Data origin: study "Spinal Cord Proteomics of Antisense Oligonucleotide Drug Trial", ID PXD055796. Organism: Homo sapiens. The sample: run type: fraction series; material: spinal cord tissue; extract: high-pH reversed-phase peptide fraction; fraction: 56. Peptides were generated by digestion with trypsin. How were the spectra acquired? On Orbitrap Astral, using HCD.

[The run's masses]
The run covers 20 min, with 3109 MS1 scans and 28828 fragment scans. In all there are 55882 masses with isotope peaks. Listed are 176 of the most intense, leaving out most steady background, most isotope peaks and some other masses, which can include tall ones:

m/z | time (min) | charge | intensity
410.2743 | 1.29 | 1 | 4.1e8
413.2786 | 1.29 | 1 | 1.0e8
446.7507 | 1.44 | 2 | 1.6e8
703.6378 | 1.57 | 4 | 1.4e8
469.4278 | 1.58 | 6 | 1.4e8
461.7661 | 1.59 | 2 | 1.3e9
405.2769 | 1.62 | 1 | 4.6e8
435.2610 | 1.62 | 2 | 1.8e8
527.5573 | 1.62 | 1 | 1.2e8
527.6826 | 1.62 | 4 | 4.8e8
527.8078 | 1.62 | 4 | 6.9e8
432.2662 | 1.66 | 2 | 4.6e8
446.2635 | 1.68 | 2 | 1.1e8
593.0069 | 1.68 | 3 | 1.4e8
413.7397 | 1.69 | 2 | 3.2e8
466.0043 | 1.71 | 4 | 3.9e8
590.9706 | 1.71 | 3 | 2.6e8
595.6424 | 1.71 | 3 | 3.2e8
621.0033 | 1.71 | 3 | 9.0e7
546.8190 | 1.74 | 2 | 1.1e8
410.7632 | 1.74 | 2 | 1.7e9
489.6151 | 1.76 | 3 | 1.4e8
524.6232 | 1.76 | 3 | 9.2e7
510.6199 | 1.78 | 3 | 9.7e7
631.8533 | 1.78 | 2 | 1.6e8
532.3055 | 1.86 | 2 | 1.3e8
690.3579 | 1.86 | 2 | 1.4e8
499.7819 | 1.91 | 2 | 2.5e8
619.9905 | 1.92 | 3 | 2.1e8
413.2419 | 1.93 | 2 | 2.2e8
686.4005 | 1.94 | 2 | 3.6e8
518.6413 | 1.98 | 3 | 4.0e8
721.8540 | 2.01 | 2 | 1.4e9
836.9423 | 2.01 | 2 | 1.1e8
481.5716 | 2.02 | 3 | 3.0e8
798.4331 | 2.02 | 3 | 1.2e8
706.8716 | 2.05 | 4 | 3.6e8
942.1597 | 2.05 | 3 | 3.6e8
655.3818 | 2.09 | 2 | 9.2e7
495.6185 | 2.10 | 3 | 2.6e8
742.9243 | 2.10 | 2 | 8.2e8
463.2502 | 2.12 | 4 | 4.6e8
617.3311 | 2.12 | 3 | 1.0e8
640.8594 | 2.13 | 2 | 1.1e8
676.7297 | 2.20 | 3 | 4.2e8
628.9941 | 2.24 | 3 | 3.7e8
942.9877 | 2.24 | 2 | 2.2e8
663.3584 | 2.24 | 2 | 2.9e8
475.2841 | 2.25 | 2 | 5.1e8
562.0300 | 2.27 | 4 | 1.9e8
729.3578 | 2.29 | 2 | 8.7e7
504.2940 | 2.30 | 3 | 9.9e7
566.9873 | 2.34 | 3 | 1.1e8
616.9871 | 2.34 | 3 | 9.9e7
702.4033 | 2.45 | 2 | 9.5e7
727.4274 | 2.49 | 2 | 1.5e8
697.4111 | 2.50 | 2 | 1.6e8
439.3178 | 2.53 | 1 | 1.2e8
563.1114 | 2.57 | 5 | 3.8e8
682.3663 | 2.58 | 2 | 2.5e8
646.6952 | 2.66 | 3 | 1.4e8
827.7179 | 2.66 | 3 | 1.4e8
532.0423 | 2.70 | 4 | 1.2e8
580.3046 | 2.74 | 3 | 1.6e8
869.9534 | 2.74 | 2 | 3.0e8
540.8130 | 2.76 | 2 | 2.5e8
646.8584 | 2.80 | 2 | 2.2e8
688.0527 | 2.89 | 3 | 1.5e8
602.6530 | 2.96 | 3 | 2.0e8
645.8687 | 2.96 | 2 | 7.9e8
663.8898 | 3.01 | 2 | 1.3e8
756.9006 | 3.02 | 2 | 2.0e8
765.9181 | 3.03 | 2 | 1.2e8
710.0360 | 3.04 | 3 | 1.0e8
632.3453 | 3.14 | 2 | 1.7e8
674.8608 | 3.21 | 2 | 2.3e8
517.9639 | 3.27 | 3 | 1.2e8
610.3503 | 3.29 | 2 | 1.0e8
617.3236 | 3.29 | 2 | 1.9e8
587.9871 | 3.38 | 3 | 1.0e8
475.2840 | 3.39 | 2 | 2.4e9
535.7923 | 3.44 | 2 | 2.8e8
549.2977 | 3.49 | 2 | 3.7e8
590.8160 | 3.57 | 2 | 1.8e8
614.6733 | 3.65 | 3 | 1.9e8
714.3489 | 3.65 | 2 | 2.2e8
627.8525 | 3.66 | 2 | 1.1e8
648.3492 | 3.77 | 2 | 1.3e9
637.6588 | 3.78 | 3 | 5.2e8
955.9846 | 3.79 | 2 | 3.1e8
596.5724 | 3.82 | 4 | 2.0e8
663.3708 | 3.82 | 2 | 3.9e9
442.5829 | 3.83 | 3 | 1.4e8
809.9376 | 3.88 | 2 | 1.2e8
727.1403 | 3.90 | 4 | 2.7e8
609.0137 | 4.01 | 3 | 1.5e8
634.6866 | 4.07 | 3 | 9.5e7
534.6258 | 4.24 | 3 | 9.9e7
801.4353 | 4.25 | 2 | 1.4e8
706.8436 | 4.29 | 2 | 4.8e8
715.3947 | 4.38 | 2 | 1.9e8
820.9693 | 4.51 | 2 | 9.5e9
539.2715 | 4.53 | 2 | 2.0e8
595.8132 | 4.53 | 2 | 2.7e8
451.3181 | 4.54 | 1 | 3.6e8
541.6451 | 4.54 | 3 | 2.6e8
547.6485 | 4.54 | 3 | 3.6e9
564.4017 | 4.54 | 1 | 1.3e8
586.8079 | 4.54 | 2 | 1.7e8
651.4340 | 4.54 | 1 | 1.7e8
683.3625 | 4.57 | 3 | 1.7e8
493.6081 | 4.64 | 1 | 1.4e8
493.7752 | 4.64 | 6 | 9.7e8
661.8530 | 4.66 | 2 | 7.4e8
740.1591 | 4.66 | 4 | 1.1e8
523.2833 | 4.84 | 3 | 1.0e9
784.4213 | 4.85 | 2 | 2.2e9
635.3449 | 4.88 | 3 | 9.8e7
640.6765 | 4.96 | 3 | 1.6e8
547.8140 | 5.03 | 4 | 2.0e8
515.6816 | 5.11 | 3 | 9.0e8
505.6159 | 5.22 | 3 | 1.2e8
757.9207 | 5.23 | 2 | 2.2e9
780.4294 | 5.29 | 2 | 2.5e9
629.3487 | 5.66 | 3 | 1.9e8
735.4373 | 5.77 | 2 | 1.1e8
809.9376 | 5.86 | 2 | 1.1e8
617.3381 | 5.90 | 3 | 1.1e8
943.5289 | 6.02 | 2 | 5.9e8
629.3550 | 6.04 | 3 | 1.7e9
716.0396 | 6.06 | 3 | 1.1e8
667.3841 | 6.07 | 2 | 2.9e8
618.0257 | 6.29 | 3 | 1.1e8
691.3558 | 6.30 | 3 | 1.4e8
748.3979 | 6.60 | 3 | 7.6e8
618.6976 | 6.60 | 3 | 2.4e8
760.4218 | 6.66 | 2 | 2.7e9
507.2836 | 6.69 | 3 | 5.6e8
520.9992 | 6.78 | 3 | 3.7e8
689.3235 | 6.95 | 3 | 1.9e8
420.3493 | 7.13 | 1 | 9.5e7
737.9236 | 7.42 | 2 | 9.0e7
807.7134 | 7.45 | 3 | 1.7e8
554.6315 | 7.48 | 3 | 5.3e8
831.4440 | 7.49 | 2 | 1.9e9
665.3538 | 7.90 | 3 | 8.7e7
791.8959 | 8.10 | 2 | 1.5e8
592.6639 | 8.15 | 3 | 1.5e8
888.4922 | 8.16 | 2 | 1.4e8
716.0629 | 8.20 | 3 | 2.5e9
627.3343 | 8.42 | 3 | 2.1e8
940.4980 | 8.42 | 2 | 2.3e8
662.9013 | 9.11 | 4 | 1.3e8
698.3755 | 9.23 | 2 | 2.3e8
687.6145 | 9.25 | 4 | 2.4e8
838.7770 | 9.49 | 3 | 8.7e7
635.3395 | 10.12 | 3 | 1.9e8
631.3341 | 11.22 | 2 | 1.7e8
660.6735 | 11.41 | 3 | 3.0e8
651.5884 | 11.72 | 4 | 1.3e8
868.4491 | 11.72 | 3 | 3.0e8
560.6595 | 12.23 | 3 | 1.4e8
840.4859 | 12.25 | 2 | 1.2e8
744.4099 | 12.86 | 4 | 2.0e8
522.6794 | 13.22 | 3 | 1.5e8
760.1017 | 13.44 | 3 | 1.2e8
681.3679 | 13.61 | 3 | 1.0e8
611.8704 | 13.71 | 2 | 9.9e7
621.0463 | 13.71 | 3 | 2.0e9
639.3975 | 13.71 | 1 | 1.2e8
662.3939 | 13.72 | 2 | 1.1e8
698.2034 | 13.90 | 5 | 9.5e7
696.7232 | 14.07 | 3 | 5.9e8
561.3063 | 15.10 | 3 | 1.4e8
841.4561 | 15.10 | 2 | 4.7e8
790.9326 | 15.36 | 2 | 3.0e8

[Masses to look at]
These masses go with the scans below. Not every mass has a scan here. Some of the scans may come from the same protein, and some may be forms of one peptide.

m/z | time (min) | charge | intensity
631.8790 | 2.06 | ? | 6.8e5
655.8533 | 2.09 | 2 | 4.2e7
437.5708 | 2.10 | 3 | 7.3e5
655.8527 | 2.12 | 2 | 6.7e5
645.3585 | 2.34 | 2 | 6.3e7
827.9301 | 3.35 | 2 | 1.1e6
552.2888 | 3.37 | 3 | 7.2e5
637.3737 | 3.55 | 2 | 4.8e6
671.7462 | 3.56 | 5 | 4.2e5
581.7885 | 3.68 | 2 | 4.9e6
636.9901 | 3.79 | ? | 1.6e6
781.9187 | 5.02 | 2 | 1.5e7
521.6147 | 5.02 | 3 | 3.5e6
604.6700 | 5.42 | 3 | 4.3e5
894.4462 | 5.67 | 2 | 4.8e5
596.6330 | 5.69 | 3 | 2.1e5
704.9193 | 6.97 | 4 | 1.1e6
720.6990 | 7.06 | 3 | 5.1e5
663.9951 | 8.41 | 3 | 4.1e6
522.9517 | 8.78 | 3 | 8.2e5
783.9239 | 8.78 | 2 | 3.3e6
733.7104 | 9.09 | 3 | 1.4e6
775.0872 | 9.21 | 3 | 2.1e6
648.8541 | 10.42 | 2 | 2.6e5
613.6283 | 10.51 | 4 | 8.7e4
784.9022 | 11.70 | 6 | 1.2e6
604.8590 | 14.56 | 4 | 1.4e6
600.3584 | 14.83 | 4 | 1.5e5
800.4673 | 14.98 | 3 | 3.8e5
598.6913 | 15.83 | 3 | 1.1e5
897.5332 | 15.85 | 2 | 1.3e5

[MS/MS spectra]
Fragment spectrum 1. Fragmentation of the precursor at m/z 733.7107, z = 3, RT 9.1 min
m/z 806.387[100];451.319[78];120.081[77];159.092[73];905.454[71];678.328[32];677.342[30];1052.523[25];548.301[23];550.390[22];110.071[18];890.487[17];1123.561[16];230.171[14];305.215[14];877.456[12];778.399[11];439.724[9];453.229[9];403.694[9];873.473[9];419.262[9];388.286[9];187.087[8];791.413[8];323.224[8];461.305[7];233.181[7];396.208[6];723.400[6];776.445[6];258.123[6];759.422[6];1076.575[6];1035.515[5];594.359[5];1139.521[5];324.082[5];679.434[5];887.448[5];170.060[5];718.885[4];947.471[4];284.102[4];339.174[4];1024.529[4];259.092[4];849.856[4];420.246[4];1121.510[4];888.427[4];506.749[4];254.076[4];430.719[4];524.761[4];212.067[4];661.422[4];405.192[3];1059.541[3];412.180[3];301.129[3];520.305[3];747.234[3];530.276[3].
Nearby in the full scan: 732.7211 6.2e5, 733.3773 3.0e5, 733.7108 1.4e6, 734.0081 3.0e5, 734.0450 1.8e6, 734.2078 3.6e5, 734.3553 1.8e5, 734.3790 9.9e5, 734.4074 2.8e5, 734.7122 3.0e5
Ion assignments: y1 +K[TMTpro] = 451.319; y2 +V = 550.390; y3 +E = 679.434; y4 +N[Ammonia-loss] = 776.445; y5 +N = 890.487; y6 +W = 1076.575; b1 +[TMTpro]-N = 419.262; b2 +E = 548.301; b3 +E = 677.342; b4 +E = 806.387; b5 +V = 905.454; b6 +F = 1052.523; b7 +A = 1123.561; y3-18 = 661.422; y4-17 = 759.422; y5-17 = 873.473; y6-17 = 1059.541; y6-17(2+) = 530.276; b5-18 = 887.448; b5-17 = 888.427; a2 = 520.305; a5 = 877.456; a6 = 1024.529; int. NN[Ammonia-loss] = 212.067; int. AW = 258.123; int. EE = 259.092; int. WN = 301.129; int. FAW = 405.192; imm. F = 120.081; imm. W = 159.092; tag ion = 305.215
Ranking:
1. [TMTpro]-NEEEVFAWNN[Ammonia-loss]EVK[TMTpro], probability 75%

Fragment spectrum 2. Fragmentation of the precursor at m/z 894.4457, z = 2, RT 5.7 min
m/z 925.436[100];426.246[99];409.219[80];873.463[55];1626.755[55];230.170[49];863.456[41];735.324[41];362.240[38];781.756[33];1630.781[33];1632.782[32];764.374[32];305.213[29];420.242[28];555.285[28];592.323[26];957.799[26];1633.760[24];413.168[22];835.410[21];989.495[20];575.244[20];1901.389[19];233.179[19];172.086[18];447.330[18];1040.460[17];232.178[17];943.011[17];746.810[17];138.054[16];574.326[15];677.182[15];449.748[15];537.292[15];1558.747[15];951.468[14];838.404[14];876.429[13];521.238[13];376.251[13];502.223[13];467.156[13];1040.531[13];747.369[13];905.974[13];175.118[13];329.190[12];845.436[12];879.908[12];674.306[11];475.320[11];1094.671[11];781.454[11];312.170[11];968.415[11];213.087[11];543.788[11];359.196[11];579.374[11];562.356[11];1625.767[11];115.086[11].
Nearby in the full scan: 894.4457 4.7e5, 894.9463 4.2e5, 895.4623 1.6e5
Ion assignments: y1 +R = 175.118; y3 +GP = 329.190; y4 +P = 426.246; y5 +E = 555.285; y8 +GPE = 838.404; y9 +S = 925.436; y10 +D = 1040.460; b1 +[TMTpro]-G = 362.240; b2 +L = 475.320; b3 +S = 562.356; b5 +WD = 863.456; y3-17 = 312.170; y4-17 = 409.219; b5-18 = 845.436; b7-18 = 989.495; a2 = 447.330; int. GPEE = 413.168; tag ion = 305.213
Ranking:
1. [TMTpro]-GLSWDSGPEEPGPR, probability 99%

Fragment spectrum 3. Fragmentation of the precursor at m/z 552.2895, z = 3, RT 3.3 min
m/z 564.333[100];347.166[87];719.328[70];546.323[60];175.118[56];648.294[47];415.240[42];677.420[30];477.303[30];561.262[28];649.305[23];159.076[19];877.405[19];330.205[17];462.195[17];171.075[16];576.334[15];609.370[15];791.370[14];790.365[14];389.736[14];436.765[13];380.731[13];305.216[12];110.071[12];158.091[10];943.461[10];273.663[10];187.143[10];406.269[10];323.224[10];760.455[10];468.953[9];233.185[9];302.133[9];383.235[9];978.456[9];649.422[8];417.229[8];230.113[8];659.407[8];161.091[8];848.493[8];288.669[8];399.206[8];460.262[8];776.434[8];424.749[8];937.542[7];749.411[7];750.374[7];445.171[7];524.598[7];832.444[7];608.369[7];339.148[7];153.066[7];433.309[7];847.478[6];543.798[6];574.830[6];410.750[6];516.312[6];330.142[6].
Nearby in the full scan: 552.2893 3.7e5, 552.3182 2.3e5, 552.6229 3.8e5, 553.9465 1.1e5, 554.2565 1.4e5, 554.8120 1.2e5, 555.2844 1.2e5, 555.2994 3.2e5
Ion assignments: y1 +R = 175.118; y3 +GN[Deamidated] = 347.166; y4 +D = 462.195; y5 +V = 561.262; y6 +S = 648.294; y7 +A = 719.328; y8 +A = 790.365; y9 +S = 877.405; y10 +T = 978.456; b1 +[TMTpro]-T = 406.269; b2 +A = 477.303; b3 +S = 564.333; b4 +L = 677.420; y1-17 = 158.091; y3-17 = 330.142; y4-17 = 445.171; b3-18 = 546.323; b4-18 = 659.407; b5-18 = 760.455; b6-18 = 847.478; a4 = 649.422; int. AS = 159.076; int. SAA = 230.113; int. SVD = 302.133; tag ion = 305.216; y8+i = 791.370
Ranking:
1. [TMTpro]-TASLTSAASVDGN[Deamidated]R, probability 98%

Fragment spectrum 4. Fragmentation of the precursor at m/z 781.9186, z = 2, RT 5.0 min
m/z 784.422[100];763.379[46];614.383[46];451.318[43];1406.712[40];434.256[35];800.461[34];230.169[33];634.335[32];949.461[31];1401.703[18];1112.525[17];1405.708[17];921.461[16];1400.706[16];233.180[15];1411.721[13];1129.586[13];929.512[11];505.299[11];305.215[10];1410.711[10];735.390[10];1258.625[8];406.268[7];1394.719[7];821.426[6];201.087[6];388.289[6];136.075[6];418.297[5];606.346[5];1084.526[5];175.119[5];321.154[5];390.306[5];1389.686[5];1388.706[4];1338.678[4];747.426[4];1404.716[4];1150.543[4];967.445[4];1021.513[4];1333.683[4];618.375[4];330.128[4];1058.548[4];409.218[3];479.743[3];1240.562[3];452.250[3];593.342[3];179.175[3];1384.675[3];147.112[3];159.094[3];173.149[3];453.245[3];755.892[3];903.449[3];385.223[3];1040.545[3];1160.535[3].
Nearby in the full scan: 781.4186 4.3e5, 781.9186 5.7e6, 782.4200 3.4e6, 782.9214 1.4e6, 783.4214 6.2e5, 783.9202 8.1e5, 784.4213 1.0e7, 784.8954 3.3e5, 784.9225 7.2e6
Ion assignments: y1 +K[TMTpro] = 451.318; y2 +Y = 614.383; y3 +W = 800.461; y4 +E = 929.512; y5 +E = 1058.548; y6 +A = 1129.586; b1 +[TMTpro]-E = 434.256; b2 +A = 505.299; b3 +E = 634.335; b4 +E = 763.379; b5 +W = 949.461; b6 +Y = 1112.525; y5-18 = 1040.545; a1 = 406.268; a3 = 606.346; a5 = 921.461; a6 = 1084.526; int. AE = 201.087; int. AEE = 330.128; imm. Y = 136.075; imm. W = 159.094; tag ion = 305.215
Ranking:
1. [TMTpro]-EAEEWYK[TMTpro], probability 99%

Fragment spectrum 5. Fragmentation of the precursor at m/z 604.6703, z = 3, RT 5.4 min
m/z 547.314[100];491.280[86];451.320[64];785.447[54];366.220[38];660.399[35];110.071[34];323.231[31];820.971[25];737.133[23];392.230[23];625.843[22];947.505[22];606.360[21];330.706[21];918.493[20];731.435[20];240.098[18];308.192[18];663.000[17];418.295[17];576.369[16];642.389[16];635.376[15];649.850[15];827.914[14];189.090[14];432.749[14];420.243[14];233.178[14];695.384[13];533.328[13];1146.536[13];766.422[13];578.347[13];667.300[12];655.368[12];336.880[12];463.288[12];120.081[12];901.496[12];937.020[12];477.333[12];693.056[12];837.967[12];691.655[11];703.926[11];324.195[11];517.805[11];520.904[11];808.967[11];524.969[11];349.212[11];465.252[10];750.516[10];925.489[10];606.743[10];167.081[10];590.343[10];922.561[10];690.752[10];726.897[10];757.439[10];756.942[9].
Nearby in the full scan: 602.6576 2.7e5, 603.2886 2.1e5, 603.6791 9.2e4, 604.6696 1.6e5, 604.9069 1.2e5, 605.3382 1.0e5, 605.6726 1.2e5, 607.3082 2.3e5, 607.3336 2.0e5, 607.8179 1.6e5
Ion assignments: y1 +K[TMTpro] = 451.320; y3 +DE = 695.384; y4 +A = 766.422; b3 +[TMTpro]-GAN = 547.314; b4 +I = 660.399; b5 +A = 731.435; b7 +SE = 947.505; b4-18 = 642.389
Ranking:
1. [TMTpro]-GANIASEVADEK[TMTpro], probability 99%

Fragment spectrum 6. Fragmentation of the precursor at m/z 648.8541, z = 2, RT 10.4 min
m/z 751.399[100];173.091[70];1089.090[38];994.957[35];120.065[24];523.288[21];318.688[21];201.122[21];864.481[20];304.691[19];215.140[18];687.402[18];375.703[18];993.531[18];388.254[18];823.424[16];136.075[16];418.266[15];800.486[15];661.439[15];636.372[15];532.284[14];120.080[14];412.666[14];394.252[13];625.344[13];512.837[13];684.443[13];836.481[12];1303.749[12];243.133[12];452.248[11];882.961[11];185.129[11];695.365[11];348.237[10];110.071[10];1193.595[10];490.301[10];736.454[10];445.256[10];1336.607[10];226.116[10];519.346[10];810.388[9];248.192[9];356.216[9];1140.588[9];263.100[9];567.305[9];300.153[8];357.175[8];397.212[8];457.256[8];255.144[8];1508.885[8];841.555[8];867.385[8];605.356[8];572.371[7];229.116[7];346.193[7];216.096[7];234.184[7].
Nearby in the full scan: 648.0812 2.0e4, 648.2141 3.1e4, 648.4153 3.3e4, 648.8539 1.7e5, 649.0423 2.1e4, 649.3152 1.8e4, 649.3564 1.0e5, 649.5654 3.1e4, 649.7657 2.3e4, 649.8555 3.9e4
Ion assignments: y1 +T = 120.065; b1 +[TMTpro]-M[Oxidation] = 452.248; b2 +A = 523.288; b3 +L = 636.372; b4 +D = 751.399; b5 +I = 864.481; b6 +E = 993.531; y2-18 = 173.091; b3-64 = 572.371; b4-64 = 687.402; b5-64 = 800.486; int. ALD = 300.153; int. IEI = 356.216
Ranking:
1. [TMTpro]-M[Oxidation]ALDIEIAT, probability 99%

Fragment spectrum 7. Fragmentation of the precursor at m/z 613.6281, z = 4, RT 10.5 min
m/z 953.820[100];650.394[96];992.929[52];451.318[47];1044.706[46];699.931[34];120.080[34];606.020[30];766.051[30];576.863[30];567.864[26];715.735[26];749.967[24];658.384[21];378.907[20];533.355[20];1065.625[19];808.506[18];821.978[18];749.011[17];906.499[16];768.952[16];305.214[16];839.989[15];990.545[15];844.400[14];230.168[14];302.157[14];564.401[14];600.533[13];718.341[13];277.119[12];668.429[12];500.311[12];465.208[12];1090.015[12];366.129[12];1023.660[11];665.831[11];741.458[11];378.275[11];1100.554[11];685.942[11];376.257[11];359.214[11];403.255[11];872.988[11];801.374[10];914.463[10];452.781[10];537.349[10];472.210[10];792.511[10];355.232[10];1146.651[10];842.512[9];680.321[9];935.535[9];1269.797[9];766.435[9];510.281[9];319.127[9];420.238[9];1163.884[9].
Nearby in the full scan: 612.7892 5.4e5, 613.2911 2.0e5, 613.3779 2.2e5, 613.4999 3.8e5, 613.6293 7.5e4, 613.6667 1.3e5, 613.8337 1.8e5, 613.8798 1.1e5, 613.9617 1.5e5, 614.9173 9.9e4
Ion assignments: y1 +K[TMTpro] = 451.318; y2 +L = 564.401; b6(2+) = 576.863; b7(2+) +F = 650.394; b8(2+) +V = 699.931; b6-18(2+) = 567.864; b13-17(2+) = 935.535; imm. F = 120.080; tag ion = 305.214
Ranking:
1. [TMTpro]-K[TMTpro]VTGASFVVFNGALK[TMTpro] isolated at M+1, probability 90%

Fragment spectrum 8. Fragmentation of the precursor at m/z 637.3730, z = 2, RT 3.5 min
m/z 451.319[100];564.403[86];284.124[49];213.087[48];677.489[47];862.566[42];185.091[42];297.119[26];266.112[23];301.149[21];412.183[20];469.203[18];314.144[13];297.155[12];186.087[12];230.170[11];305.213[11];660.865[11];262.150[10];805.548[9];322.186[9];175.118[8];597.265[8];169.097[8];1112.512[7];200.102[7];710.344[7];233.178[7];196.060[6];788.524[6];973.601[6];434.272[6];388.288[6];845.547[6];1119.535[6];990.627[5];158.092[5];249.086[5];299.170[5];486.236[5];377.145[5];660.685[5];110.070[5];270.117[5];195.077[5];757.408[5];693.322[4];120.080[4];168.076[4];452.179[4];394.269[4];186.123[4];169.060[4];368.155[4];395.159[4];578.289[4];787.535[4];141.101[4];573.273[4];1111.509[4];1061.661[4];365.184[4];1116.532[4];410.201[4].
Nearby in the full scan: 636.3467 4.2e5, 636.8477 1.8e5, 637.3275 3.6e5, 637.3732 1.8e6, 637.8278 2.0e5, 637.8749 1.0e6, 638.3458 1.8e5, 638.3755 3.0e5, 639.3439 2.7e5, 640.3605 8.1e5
Ion assignments: y1 +K[TMTpro] = 451.319; y2 +L = 564.403; y3 +L = 677.489; y4 +Q = 805.548; y5 +G = 862.566; y6 +Q = 990.627; y7 +A = 1061.661; b2 +DP = 213.087; b3 +A = 284.124; b4 +Q = 412.183; b5 +G = 469.203; b6 +Q = 597.265; b7 +L = 710.344; y4-18 = 787.535; y4-17 = 788.524; y5-17 = 845.547; y6-17 = 973.601; b2-18 = 195.077; b3-18 = 266.112; b4-17 = 395.159; b5-17 = 452.179; b7-17 = 693.322; a2 = 185.091; int. PA-28 = 141.101; int. QG-28 = 158.092; int. PA = 169.097; int. QG = 186.087; int. AQ = 200.102; int. PAQ = 297.155; int. GQL = 299.170; int. QGQ = 314.144; tag ion = 305.213
Ranking:
1. DPAQGQLLK[TMTpro], probability 99%

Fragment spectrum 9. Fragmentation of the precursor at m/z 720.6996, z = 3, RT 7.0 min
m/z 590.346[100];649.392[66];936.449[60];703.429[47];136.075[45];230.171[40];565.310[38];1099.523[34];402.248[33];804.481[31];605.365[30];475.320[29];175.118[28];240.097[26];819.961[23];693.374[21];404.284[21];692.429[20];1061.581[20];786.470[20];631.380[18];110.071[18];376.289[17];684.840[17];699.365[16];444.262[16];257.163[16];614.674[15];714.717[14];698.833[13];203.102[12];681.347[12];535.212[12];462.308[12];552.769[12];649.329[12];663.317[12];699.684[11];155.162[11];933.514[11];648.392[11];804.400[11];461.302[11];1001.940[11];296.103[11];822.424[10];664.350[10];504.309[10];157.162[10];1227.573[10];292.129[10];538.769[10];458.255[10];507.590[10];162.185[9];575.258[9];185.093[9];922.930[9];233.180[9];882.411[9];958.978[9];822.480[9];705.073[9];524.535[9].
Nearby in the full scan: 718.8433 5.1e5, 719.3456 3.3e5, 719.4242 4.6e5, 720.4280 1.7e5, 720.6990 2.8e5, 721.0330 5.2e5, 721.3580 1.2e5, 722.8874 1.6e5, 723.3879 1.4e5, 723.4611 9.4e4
Ion assignments: y1 +R = 175.118; y4 +GAV = 402.248; y5 +Y = 565.310; y6 +Q = 693.374; y7 +E = 822.424; y8 +N = 936.449; y9 +Y = 1099.523; y10 +Q = 1227.573; b1 +[TMTpro]-V = 404.284; b2 +A = 475.320; b3 +D = 590.346; b4 +L = 703.429; b5 +T = 804.481; b6 +E = 933.514; b7 +Q = 1061.581; y2-17 = 257.163; y7-18 = 804.400; b5-18 = 786.470; a1 = 376.289; int. QY = 292.129; int. EQYN = 535.212; imm. Y = 136.075
Ranking:
1. [TMTpro]-VADLTEQYNEQYGAVR, probability 99%

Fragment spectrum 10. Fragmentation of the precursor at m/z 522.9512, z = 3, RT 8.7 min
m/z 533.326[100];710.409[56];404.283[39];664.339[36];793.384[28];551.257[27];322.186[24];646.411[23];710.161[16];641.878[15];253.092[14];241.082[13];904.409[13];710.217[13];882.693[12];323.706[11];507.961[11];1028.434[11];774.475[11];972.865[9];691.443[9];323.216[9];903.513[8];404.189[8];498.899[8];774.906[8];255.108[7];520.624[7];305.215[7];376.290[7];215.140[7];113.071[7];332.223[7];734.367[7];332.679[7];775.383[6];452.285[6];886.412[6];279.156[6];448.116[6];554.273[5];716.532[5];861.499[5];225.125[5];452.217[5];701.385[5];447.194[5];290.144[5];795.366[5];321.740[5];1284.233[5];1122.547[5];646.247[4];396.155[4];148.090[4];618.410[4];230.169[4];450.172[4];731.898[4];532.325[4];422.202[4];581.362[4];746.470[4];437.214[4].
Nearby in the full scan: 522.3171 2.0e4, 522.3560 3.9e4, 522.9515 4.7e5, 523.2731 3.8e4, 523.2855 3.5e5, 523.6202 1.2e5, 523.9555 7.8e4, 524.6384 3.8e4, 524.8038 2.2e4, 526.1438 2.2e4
Ion assignments: y2 +RF = 322.186; y3 +D = 437.214; y4 +N = 551.257; y5 +L = 664.339; y5(2+) = 332.679; y6 +E = 793.384; b1 +[TMTpro]-V = 404.283; b2 +E = 533.326; b3 +L = 646.411; b4 +Q = 774.475; b5 +E = 903.513; b9(2+) = 701.385; y6-18 = 775.383; y7-17 = 904.409; y7-18(2+) = 452.217; a1 = 376.290; a3 = 618.410; a4 = 746.470; tag ion = 305.215
Ranking:
1. [TMTpro]-VELQELNDRF, probability 99%

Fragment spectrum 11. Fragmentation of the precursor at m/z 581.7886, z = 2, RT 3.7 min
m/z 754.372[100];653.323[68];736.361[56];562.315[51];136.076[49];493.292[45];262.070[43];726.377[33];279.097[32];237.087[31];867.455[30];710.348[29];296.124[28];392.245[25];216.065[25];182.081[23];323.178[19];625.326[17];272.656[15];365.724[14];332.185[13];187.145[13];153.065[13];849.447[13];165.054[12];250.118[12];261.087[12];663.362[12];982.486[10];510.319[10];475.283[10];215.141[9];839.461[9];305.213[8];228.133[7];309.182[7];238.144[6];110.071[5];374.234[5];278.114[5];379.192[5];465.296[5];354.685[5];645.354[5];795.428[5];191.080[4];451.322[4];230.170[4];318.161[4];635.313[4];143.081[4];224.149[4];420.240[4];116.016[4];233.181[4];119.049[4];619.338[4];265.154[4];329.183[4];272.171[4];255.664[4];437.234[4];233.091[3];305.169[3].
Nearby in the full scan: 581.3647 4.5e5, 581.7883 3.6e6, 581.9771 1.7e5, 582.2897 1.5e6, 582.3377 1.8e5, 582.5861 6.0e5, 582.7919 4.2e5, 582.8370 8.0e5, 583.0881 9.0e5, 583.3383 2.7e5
Ion assignments: y1 +Y = 182.081; y2 +N = 296.124; b1 +[TMTpro]-S = 392.245; b2 +T = 493.292; b3 +C[Carbamidomethyl] = 653.323; b4 +T = 754.372; b5 +I = 867.455; y2-18 = 278.114; y2-17 = 279.097; b2-18 = 475.283; b3-18 = 635.313; b4-18 = 736.361; b5-18 = 849.447; a2 = 465.296; a3 = 625.326; a4 = 726.377; a5 = 839.461; int. IN = 228.133; int. TIN = 329.183; imm. Y = 136.076; tag ion = 305.213
Ranking:
1. [TMTpro]-STC[Carbamidomethyl]TINY, probability 99%

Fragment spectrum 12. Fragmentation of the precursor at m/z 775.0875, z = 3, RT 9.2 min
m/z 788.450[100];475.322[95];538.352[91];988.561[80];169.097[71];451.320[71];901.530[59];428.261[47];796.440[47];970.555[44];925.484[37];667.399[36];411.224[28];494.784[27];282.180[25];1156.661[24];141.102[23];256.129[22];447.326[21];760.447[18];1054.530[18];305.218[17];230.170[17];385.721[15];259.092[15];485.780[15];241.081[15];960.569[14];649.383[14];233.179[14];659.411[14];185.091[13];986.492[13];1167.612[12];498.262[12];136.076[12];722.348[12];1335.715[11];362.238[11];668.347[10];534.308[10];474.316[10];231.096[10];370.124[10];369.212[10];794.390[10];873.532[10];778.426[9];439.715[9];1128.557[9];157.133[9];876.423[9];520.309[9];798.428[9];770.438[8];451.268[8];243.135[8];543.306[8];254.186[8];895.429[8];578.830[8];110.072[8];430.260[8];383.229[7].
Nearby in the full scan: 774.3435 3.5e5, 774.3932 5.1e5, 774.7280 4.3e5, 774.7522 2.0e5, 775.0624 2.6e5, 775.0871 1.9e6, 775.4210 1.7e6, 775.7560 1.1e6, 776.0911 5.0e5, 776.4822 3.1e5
Ion assignments: y1 +K[TMTpro] = 451.320; y2 +S = 538.352; y3 +E = 667.399; y4 +E = 796.440; y5 +E = 925.484; y6 +E = 1054.530; y7 +I = 1167.612; y9 +PA = 1335.715; y9(2+) = 668.347; b1 +[TMTpro]-G = 362.238; b2 +L = 475.322; b4 +PS = 659.411; b5 +E = 788.450; b6 +L = 901.530; b7 +S = 988.561; b9 +PA = 1156.661; y3-18 = 649.383; y4-18 = 778.426; b5-18 = 770.438; b7-18 = 970.555; a2 = 447.326; a7 = 960.569; int. PA-28 = 141.102; int. PA = 169.097; int. PS = 185.091; int. EE-18 = 241.081; int. EL = 243.135; int. SPA = 256.129; int. EE = 259.092; int. PAI = 282.180; int. LSPA = 369.212; int. PAIE = 411.224; tag ion = 305.218
Ranking:
1. [TMTpro]-GLPSELSPAIEEEESK[TMTpro], probability 99%

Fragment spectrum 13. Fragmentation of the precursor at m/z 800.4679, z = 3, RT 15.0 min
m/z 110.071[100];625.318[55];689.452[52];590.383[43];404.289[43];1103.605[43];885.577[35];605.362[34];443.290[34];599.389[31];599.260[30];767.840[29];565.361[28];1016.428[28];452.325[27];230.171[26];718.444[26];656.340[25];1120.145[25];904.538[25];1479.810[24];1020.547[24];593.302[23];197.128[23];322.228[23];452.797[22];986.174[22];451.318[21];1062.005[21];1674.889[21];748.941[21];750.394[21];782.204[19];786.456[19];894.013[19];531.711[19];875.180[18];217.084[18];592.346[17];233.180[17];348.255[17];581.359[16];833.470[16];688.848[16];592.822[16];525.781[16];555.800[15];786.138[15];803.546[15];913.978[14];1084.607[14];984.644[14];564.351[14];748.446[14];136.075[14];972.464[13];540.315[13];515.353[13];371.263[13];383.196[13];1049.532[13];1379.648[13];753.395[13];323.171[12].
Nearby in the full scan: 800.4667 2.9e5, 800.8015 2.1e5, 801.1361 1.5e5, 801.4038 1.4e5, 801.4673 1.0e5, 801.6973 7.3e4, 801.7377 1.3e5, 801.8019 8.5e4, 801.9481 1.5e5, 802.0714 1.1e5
Ion assignments: y1 +K[TMTpro] = 451.318; y3 +N[Ammonia-loss]G = 605.362; y4 +L = 718.444; y5 +W = 904.538; b1 +[TMTpro]-V = 404.289; b3 +VS = 590.383; b4 +V = 689.452; b11(2+) = 748.446; y10-17 = 1479.810; b6-18 = 885.577; b7-18 = 984.644; imm. H = 110.071; b11(2+)+i = 748.941
Ranking:
1. [TMTpro]-VVSVLTVLHQDWLN[Ammonia-loss]GK[TMTpro], probability 40%

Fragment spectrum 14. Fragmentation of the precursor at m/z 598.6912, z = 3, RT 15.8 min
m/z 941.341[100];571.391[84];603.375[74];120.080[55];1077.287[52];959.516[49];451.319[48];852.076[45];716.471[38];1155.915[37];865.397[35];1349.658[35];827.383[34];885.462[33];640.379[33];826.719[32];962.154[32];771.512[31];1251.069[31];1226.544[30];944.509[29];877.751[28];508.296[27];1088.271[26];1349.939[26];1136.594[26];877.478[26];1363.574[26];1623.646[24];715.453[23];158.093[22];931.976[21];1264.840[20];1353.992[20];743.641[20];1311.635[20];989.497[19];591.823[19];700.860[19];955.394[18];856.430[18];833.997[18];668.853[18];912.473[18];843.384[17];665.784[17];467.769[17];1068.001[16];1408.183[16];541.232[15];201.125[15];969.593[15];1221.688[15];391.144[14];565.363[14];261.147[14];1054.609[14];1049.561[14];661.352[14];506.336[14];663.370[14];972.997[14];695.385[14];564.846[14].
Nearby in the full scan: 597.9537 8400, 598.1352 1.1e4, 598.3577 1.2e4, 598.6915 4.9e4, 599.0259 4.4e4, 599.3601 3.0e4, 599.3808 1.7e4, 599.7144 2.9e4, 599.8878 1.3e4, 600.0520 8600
Ion assignments: y5 = 571.391; y7 +TV = 771.512; b4 = 603.375; b5 +L = 716.471; y1-17 = 158.093; imm. F = 120.080
Ranking:
1. [TMTpro]-GGALLFC[Carbamidomethyl]TVGILLR, probability 90%

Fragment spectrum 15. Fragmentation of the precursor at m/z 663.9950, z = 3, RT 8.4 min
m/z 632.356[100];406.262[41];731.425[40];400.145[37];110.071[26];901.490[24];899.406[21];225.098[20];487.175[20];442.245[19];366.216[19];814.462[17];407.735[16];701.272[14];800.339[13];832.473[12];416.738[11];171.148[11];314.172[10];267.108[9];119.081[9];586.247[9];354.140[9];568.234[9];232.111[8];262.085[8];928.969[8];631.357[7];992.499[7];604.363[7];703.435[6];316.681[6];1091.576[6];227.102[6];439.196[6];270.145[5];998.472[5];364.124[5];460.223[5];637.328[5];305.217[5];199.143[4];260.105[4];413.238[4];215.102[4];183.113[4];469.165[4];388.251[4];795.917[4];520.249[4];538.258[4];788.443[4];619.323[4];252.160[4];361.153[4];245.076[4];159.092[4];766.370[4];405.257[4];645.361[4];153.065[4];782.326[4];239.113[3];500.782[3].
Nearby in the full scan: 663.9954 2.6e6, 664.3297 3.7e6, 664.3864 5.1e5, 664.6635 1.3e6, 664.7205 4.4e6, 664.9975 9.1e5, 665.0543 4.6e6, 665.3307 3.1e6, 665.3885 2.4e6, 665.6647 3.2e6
Ion assignments: y3 +HED = 400.145; y4 +S = 487.175; y5 +V = 586.247; y6 +D = 701.272; y7 +V = 800.339; y8 +V = 899.406; y9 +V = 998.472; b1 +[TMTpro]-T = 406.262; b3 +PE = 632.356; b4 +V = 731.425; b5 +T = 832.473; b6 +C[Carbamidomethyl] = 992.499; b7 +V = 1091.576; b14(2+) = 928.969; y2-18 = 245.076; y4-18 = 469.165; y5-18 = 568.234; y7-18 = 782.326; b5-18 = 814.462; a3 = 604.363; int. VV-28 = 171.148; int. VV = 199.143; int. VD = 215.102; int. SH = 225.098; int. PE = 227.102; int. C[Carbamidomethyl]V-28 = 232.111; int. HE-28 = 239.113; int. C[Carbamidomethyl]V = 260.105; int. TC[Carbamidomethyl] = 262.085; int. HE = 267.108; int. VVD = 314.172; int. SHE = 354.140; int. VTC[Carbamidomethyl] = 361.153; int. VVVD = 413.238; int. DVSH = 439.196; int. VTC[Carbamidomethyl]V = 460.223; imm. H = 110.071
Ranking:
1. [TMTpro]-TPEVTC[Carbamidomethyl]VVVDVSHED, probability 99%

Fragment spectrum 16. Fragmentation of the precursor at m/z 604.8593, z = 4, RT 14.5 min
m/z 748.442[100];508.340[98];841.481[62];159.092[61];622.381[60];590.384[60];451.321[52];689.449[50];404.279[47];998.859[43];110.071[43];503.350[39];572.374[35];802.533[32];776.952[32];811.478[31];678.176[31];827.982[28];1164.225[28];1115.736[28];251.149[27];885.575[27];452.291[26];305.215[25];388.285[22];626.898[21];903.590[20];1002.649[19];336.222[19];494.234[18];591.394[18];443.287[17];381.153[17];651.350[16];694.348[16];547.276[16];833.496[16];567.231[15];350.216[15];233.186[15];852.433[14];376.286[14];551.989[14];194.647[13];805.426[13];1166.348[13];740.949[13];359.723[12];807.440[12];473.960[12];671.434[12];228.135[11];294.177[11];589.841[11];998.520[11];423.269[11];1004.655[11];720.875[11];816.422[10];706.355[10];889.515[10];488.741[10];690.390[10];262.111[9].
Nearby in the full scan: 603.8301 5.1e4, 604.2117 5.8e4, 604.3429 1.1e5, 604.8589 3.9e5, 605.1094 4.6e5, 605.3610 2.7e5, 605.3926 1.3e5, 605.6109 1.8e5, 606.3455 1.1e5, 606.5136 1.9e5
Ion assignments: y1 +K[TMTpro] = 451.321; y2 +G = 508.340; y3 +N = 622.381; y8(2+) = 651.350; b1 +[TMTpro]-V = 404.279; b2 +V = 503.350; b3 +S = 590.384; b4 +V = 689.449; b5 +L = 802.533; b6 +T = 903.590; b7 +V = 1002.649; b8 +L = 1115.736; b9(2+) +H = 626.898; b11(2+) +QD = 748.442; b12(2+) +W = 841.481; y4-17(2+) = 359.723; b3-18 = 572.374; b4-18 = 671.434; b6-18 = 885.575; b13-17(2+) = 889.515; a1 = 376.286; int. LN = 228.135; int. LH = 251.149; int. VLH = 350.216; int. HQD = 381.153; int. LHQD = 494.234; int. HQDW = 567.231; imm. H = 110.071; imm. W = 159.092; tag ion = 305.215
Ranking:
1. [TMTpro]-VVSVLTVLHQDWLNGK[TMTpro], probability 99%

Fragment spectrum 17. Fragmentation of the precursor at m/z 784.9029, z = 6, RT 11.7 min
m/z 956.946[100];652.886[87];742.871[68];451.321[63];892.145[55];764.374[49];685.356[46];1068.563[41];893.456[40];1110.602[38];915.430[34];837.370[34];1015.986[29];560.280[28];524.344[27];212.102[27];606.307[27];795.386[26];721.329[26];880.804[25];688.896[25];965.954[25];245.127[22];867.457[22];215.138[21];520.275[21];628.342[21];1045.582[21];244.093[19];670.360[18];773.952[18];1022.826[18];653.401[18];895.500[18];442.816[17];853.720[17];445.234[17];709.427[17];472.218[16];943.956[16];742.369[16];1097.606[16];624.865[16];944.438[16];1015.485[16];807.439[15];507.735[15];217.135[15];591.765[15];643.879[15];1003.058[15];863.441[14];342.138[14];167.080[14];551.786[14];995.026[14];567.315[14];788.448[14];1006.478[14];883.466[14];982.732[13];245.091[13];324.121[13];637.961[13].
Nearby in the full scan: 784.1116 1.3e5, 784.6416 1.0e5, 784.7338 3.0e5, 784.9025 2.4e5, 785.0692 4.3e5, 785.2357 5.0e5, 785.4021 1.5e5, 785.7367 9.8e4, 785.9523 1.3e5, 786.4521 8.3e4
Ion assignments: y1 +K[TMTpro] = 451.321; y5(2+) = 652.886; y6(2+) +L = 709.427; y7(2+) +E = 773.952; y9(2+) +DQ = 895.500; y17(3+) = 892.145; b3 +[TMTpro]-GDE = 606.307; b4 +D = 721.329; b7(2+) +TK[TMTpro]D = 685.356; b8(2+) +D = 742.871; b11(2+) +SEE = 915.430; b12(2+) +T = 965.954; b13(2+) +V = 1015.485; y5-18(2+) = 643.879; b12-18(2+) = 956.946; b13-18(2+) = 1006.478; b13(2+)+i = 1015.986
Ranking:
1. [TMTpro]-GDEDTK[TMTpro]DDSEETVPNPFSQLTDQELEEYK[TMTpro]K[TMTpro] isolated at M+1, probability 90%

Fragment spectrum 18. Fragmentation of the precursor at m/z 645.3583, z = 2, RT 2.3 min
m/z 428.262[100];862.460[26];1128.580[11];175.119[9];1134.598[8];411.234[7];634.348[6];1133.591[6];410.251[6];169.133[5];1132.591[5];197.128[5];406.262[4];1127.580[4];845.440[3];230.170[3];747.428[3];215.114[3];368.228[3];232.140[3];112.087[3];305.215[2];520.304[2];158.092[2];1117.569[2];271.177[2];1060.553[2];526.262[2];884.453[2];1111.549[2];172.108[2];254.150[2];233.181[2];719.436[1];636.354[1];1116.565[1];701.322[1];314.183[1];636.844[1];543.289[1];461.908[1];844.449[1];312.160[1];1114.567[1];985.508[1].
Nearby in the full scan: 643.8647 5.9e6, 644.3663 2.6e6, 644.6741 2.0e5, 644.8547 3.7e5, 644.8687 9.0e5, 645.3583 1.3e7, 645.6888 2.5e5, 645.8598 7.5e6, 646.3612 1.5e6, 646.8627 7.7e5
Ion assignments: y1 +R = 175.119; y2 +G = 232.140; y4 +PV = 428.262; y5 +D = 543.289; y8 +NNI = 884.453; b1 +[TMTpro]-T = 406.262; b2 +N = 520.304; b3 +N = 634.348; b4 +I = 747.428; b5 +D = 862.460; y1-17 = 158.092; y2-17 = 215.114; y3-17 = 314.183; y4-18 = 410.251; y4-17 = 411.234; y5-17 = 526.262; b5-18 = 844.449; b5-17 = 845.440; a4 = 719.436; precursor-18(2+) = 636.354; precursor-17(2+) = 636.844; int. PV-28 = 169.133; int. PV = 197.128; int. PVG = 254.150; imm. R-17 = 112.087; tag ion = 305.215
Ranking:
1. [TMTpro]-TNNIDPVGR, probability 99%

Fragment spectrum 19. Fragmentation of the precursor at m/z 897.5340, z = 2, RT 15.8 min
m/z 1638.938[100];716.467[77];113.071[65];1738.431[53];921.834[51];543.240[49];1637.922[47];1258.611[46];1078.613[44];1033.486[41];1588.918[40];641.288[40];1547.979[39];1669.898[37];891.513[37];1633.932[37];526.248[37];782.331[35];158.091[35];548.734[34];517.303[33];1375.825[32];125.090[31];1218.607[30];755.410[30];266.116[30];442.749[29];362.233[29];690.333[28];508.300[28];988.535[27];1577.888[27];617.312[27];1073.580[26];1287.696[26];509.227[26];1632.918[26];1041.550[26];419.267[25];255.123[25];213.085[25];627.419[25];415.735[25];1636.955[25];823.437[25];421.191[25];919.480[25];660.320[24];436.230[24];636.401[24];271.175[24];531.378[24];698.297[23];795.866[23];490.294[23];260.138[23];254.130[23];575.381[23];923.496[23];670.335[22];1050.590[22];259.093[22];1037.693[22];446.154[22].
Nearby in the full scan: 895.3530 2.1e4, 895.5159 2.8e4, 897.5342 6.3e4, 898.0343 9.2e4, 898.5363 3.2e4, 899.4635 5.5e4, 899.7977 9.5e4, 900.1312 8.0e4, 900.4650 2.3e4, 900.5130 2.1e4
Ion assignments: y9 = 1078.613; y12 +ALL = 1375.825; b1 +[TMTpro]-G = 362.233; b3 +GA = 490.294; b5 +LL = 716.467; y1-17 = 158.091; y2-17 = 271.175
Ranking:
1. [TMTpro]-GGALLFC[Carbamidomethyl]TVGILLR, probability 90%

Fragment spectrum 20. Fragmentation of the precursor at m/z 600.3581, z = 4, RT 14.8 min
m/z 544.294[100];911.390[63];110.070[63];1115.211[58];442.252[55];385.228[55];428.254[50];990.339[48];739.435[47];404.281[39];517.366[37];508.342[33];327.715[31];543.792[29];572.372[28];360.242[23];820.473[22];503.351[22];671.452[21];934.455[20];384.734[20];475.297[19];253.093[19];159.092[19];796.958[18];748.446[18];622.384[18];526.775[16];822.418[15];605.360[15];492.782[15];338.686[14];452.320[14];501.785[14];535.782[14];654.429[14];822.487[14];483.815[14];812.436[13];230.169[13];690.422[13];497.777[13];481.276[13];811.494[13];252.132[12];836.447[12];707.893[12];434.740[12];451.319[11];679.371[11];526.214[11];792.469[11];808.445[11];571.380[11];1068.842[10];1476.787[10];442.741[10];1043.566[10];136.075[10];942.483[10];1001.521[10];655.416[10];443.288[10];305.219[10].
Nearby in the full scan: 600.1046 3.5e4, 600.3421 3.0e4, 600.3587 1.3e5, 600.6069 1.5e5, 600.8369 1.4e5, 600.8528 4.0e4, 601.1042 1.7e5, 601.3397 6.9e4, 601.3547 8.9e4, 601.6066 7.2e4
Compared with scan 16, this peptide measures about 18.00 Da lighter. Shared peaks include that scan's b1, b2, y1, y2 and y3. Shifted by that mass, divided by the ion's charge: scan 16's b3 to 572.372, b11(2+) to 739.435.
Ion assignments: y1 +K[TMTpro] = 451.319; y2 +G = 508.342; y3 +N = 622.384; y9(2+) = 707.893; b1 +[TMTpro]-V = 404.281; b2 +V = 503.351; b3 +S[Dehydrated] = 572.372; b11(2+) = 739.435; y3-17 = 605.360; imm. H = 110.070; imm. W = 159.092
Ranking:
1. [TMTpro]-VVS[Dehydrated]VLTVLHQDWLNGK[TMTpro], probability 85%

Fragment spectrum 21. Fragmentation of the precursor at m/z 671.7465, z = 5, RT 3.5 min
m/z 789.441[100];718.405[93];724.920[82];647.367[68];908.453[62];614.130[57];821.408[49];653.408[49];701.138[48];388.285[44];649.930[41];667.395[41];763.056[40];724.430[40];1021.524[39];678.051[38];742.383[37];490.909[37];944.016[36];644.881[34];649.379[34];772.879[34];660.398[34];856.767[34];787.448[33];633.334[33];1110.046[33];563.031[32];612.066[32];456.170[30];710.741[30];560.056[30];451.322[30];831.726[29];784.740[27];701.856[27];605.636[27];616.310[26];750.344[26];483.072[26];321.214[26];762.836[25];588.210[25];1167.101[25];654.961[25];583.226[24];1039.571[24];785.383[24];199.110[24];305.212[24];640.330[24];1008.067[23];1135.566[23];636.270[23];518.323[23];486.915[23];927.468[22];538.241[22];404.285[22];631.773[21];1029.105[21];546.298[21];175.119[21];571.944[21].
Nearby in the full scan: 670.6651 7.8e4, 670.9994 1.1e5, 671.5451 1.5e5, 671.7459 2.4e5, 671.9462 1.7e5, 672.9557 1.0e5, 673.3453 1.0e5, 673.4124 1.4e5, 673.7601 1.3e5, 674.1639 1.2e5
Ion assignments: y1 +R = 175.119; y5 = 546.298; y6 +S = 633.334; y8 +ST = 821.408; y9 +S = 908.453; y10 +I = 1021.524; y12 +GG = 1135.566; b1 +[TMTpro]-V = 404.285; b2 +N = 518.323; b3 +E = 647.367; b4 +A = 718.405; b5 +A = 789.441; b8(2+) +PEK[TMTpro] = 724.430; b18(2+) = 1167.101; y6-17 = 616.310; int. PQDD = 456.170; tag ion = 305.212
Ranking:
1. [TMTpro]-VNEAAPEK[TMTpro]PQDDSGTAGGISSTSASVNR isolated at M+1, probability 90%

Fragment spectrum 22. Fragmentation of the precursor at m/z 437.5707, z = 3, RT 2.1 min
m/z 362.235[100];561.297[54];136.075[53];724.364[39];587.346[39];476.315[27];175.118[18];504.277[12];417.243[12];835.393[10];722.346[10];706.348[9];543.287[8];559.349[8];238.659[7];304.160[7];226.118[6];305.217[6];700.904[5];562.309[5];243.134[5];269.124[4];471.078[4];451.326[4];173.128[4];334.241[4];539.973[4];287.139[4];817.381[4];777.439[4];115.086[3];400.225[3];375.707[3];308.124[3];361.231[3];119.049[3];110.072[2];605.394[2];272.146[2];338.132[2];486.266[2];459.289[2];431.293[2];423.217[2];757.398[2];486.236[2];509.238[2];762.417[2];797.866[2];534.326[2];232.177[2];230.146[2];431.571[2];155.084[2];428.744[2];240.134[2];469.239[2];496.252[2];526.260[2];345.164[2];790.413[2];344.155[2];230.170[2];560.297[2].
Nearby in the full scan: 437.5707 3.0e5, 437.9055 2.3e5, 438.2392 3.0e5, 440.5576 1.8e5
Ion assignments: y1 +R = 175.118; y2 +E = 304.160; y3 +L = 417.243; y4 +S = 504.277; y5 +G = 561.297; y6 +Y = 724.364; b1 +[TMTpro]-G = 362.235; b2 +P = 459.289; b3 +Q = 587.346; y2-17 = 287.139; y4-18 = 486.266; y5-18 = 543.287; y5-18(2+) = 272.146; y6-18 = 706.348; y7-17 = 835.393; b5-17 = 790.413; a1 = 334.241; a2 = 431.293; a3 = 559.349; precursor-18(3+) = 431.571; int. PQ = 226.118; int. LE = 243.134; int. YGS = 308.124; imm. Y = 136.075; tag ion = 305.217
Ranking:
1. [TMTpro]-GPQYGSLER, probability 99%

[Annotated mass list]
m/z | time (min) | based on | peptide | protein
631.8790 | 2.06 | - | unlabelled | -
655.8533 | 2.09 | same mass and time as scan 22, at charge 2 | [TMTpro]-GPQYGSLER | PACSIN1
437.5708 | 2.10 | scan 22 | [TMTpro]-GPQYGSLER | PACSIN1
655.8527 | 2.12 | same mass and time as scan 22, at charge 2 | [TMTpro]-GPQYGSLER | PACSIN1
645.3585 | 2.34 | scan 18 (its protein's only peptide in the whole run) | [TMTpro]-TNNIDPVGR | GNB1 (rests on one peptide)
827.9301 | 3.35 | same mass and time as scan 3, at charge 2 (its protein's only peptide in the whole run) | [TMTpro]-TASLTSAASVDGN[Deamidated]R | NDRG2 (rests on one peptide)
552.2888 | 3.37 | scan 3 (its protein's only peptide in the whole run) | [TMTpro]-TASLTSAASVDGN[Deamidated]R | NDRG2 (rests on one peptide)
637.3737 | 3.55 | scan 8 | DPAQGQLLK[TMTpro] | GPD1
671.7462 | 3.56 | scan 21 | [TMTpro]-VNEAAPEK[TMTpro]PQDDSGTAGGISSTSASVNR isolated at M+1 | UBR4
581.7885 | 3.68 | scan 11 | [TMTpro]-STC[Carbamidomethyl]TINY | ALDH7A1
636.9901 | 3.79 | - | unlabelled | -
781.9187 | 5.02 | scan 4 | [TMTpro]-EAEEWYK[TMTpro] | VIM (or a close relative)
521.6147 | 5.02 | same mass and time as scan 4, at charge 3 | [TMTpro]-EAEEWYK[TMTpro] | VIM (or a close relative)
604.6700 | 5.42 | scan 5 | [TMTpro]-GANIASEVADEK[TMTpro] | GPD1
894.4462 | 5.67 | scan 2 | [TMTpro]-GLSWDSGPEEPGPR | IRAG1
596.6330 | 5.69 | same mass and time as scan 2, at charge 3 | [TMTpro]-GLSWDSGPEEPGPR | IRAG1
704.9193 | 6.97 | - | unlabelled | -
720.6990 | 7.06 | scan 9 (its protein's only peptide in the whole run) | [TMTpro]-VADLTEQYNEQYGAVR | RBM4 (rests on one peptide)
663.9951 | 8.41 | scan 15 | [TMTpro]-TPEVTC[Carbamidomethyl]VVVDVSHED | Immunoglobulin gamma-1 heavy chain (P0DOX5) (or a close relative)
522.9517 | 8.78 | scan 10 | [TMTpro]-VELQELNDRF | VIM (or a close relative)
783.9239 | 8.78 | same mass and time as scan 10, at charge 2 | [TMTpro]-VELQELNDRF | VIM (or a close relative)
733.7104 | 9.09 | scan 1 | [TMTpro]-NEEEVFAWNN[Ammonia-loss]EVK[TMTpro] (uncertain) | ALDH7A1, if the peptide is right
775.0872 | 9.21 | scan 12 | [TMTpro]-GLPSELSPAIEEEESK[TMTpro] | IRAG1
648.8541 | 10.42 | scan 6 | [TMTpro]-M[Oxidation]ALDIEIAT | VIM (or a close relative)
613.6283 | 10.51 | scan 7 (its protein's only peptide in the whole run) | [TMTpro]-K[TMTpro]VTGASFVVFNGALK[TMTpro] isolated at M+1 | ZFYVE16 (rests on one peptide)
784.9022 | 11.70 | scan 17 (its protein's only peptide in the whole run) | [TMTpro]-GDEDTK[TMTpro]DDSEETVPNPFSQLTDQELEEYK[TMTpro]K[TMTpro] isolated at M+1 | ADD2 (rests on one peptide)
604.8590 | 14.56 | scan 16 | [TMTpro]-VVSVLTVLHQDWLNGK[TMTpro] | Immunoglobulin gamma-1 heavy chain (P0DOX5) (or a close relative)
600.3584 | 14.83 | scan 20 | [TMTpro]-VVS[Dehydrated]VLTVLHQDWLNGK[TMTpro] | Immunoglobulin gamma-1 heavy chain (P0DOX5) (or a close relative)
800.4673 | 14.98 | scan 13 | [TMTpro]-VVSVLTVLHQDWLN[Ammonia-loss]GK[TMTpro] (only a guess) | Immunoglobulin gamma-1 heavy chain (P0DOX5) (or a close relative), if the peptide is right
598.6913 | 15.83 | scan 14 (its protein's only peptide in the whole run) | [TMTpro]-GGALLFC[Carbamidomethyl]TVGILLR | DHX30 (rests on one peptide)
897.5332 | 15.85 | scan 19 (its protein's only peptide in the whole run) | [TMTpro]-GGALLFC[Carbamidomethyl]TVGILLR | DHX30 (rests on one peptide)

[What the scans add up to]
- Scans 2 and 12: 2 peptides of Inositol 1,4,5-triphosphate receptor associated 1 (IRAG1, Q9Y6F6). These scans cover residues 384-397 and 475-490 of its 904 residues.
- Scans 4, 6 and 10: 3 peptides of Vimentin (VIM, P08670). These scans cover residues 105-114, 286-292 and 391-399 of its 466 residues. Each could also come from a close relative.
- Scans 5 and 8: 2 peptides of Glycerol-3-phosphate dehydrogenase [NAD(+)], cytoplasmic (GPD1, P21695). These scans cover residues 149-160 and 170-178 of its 349 residues.
- Scans 15, 16 and 20: 2 peptides of Immunoglobulin gamma-1 heavy chain (P0DOX5). These scans cover residues 258-272 and 304-319 of its 449 residues. Each could also come from a close relative. Scan 13 may belong here too.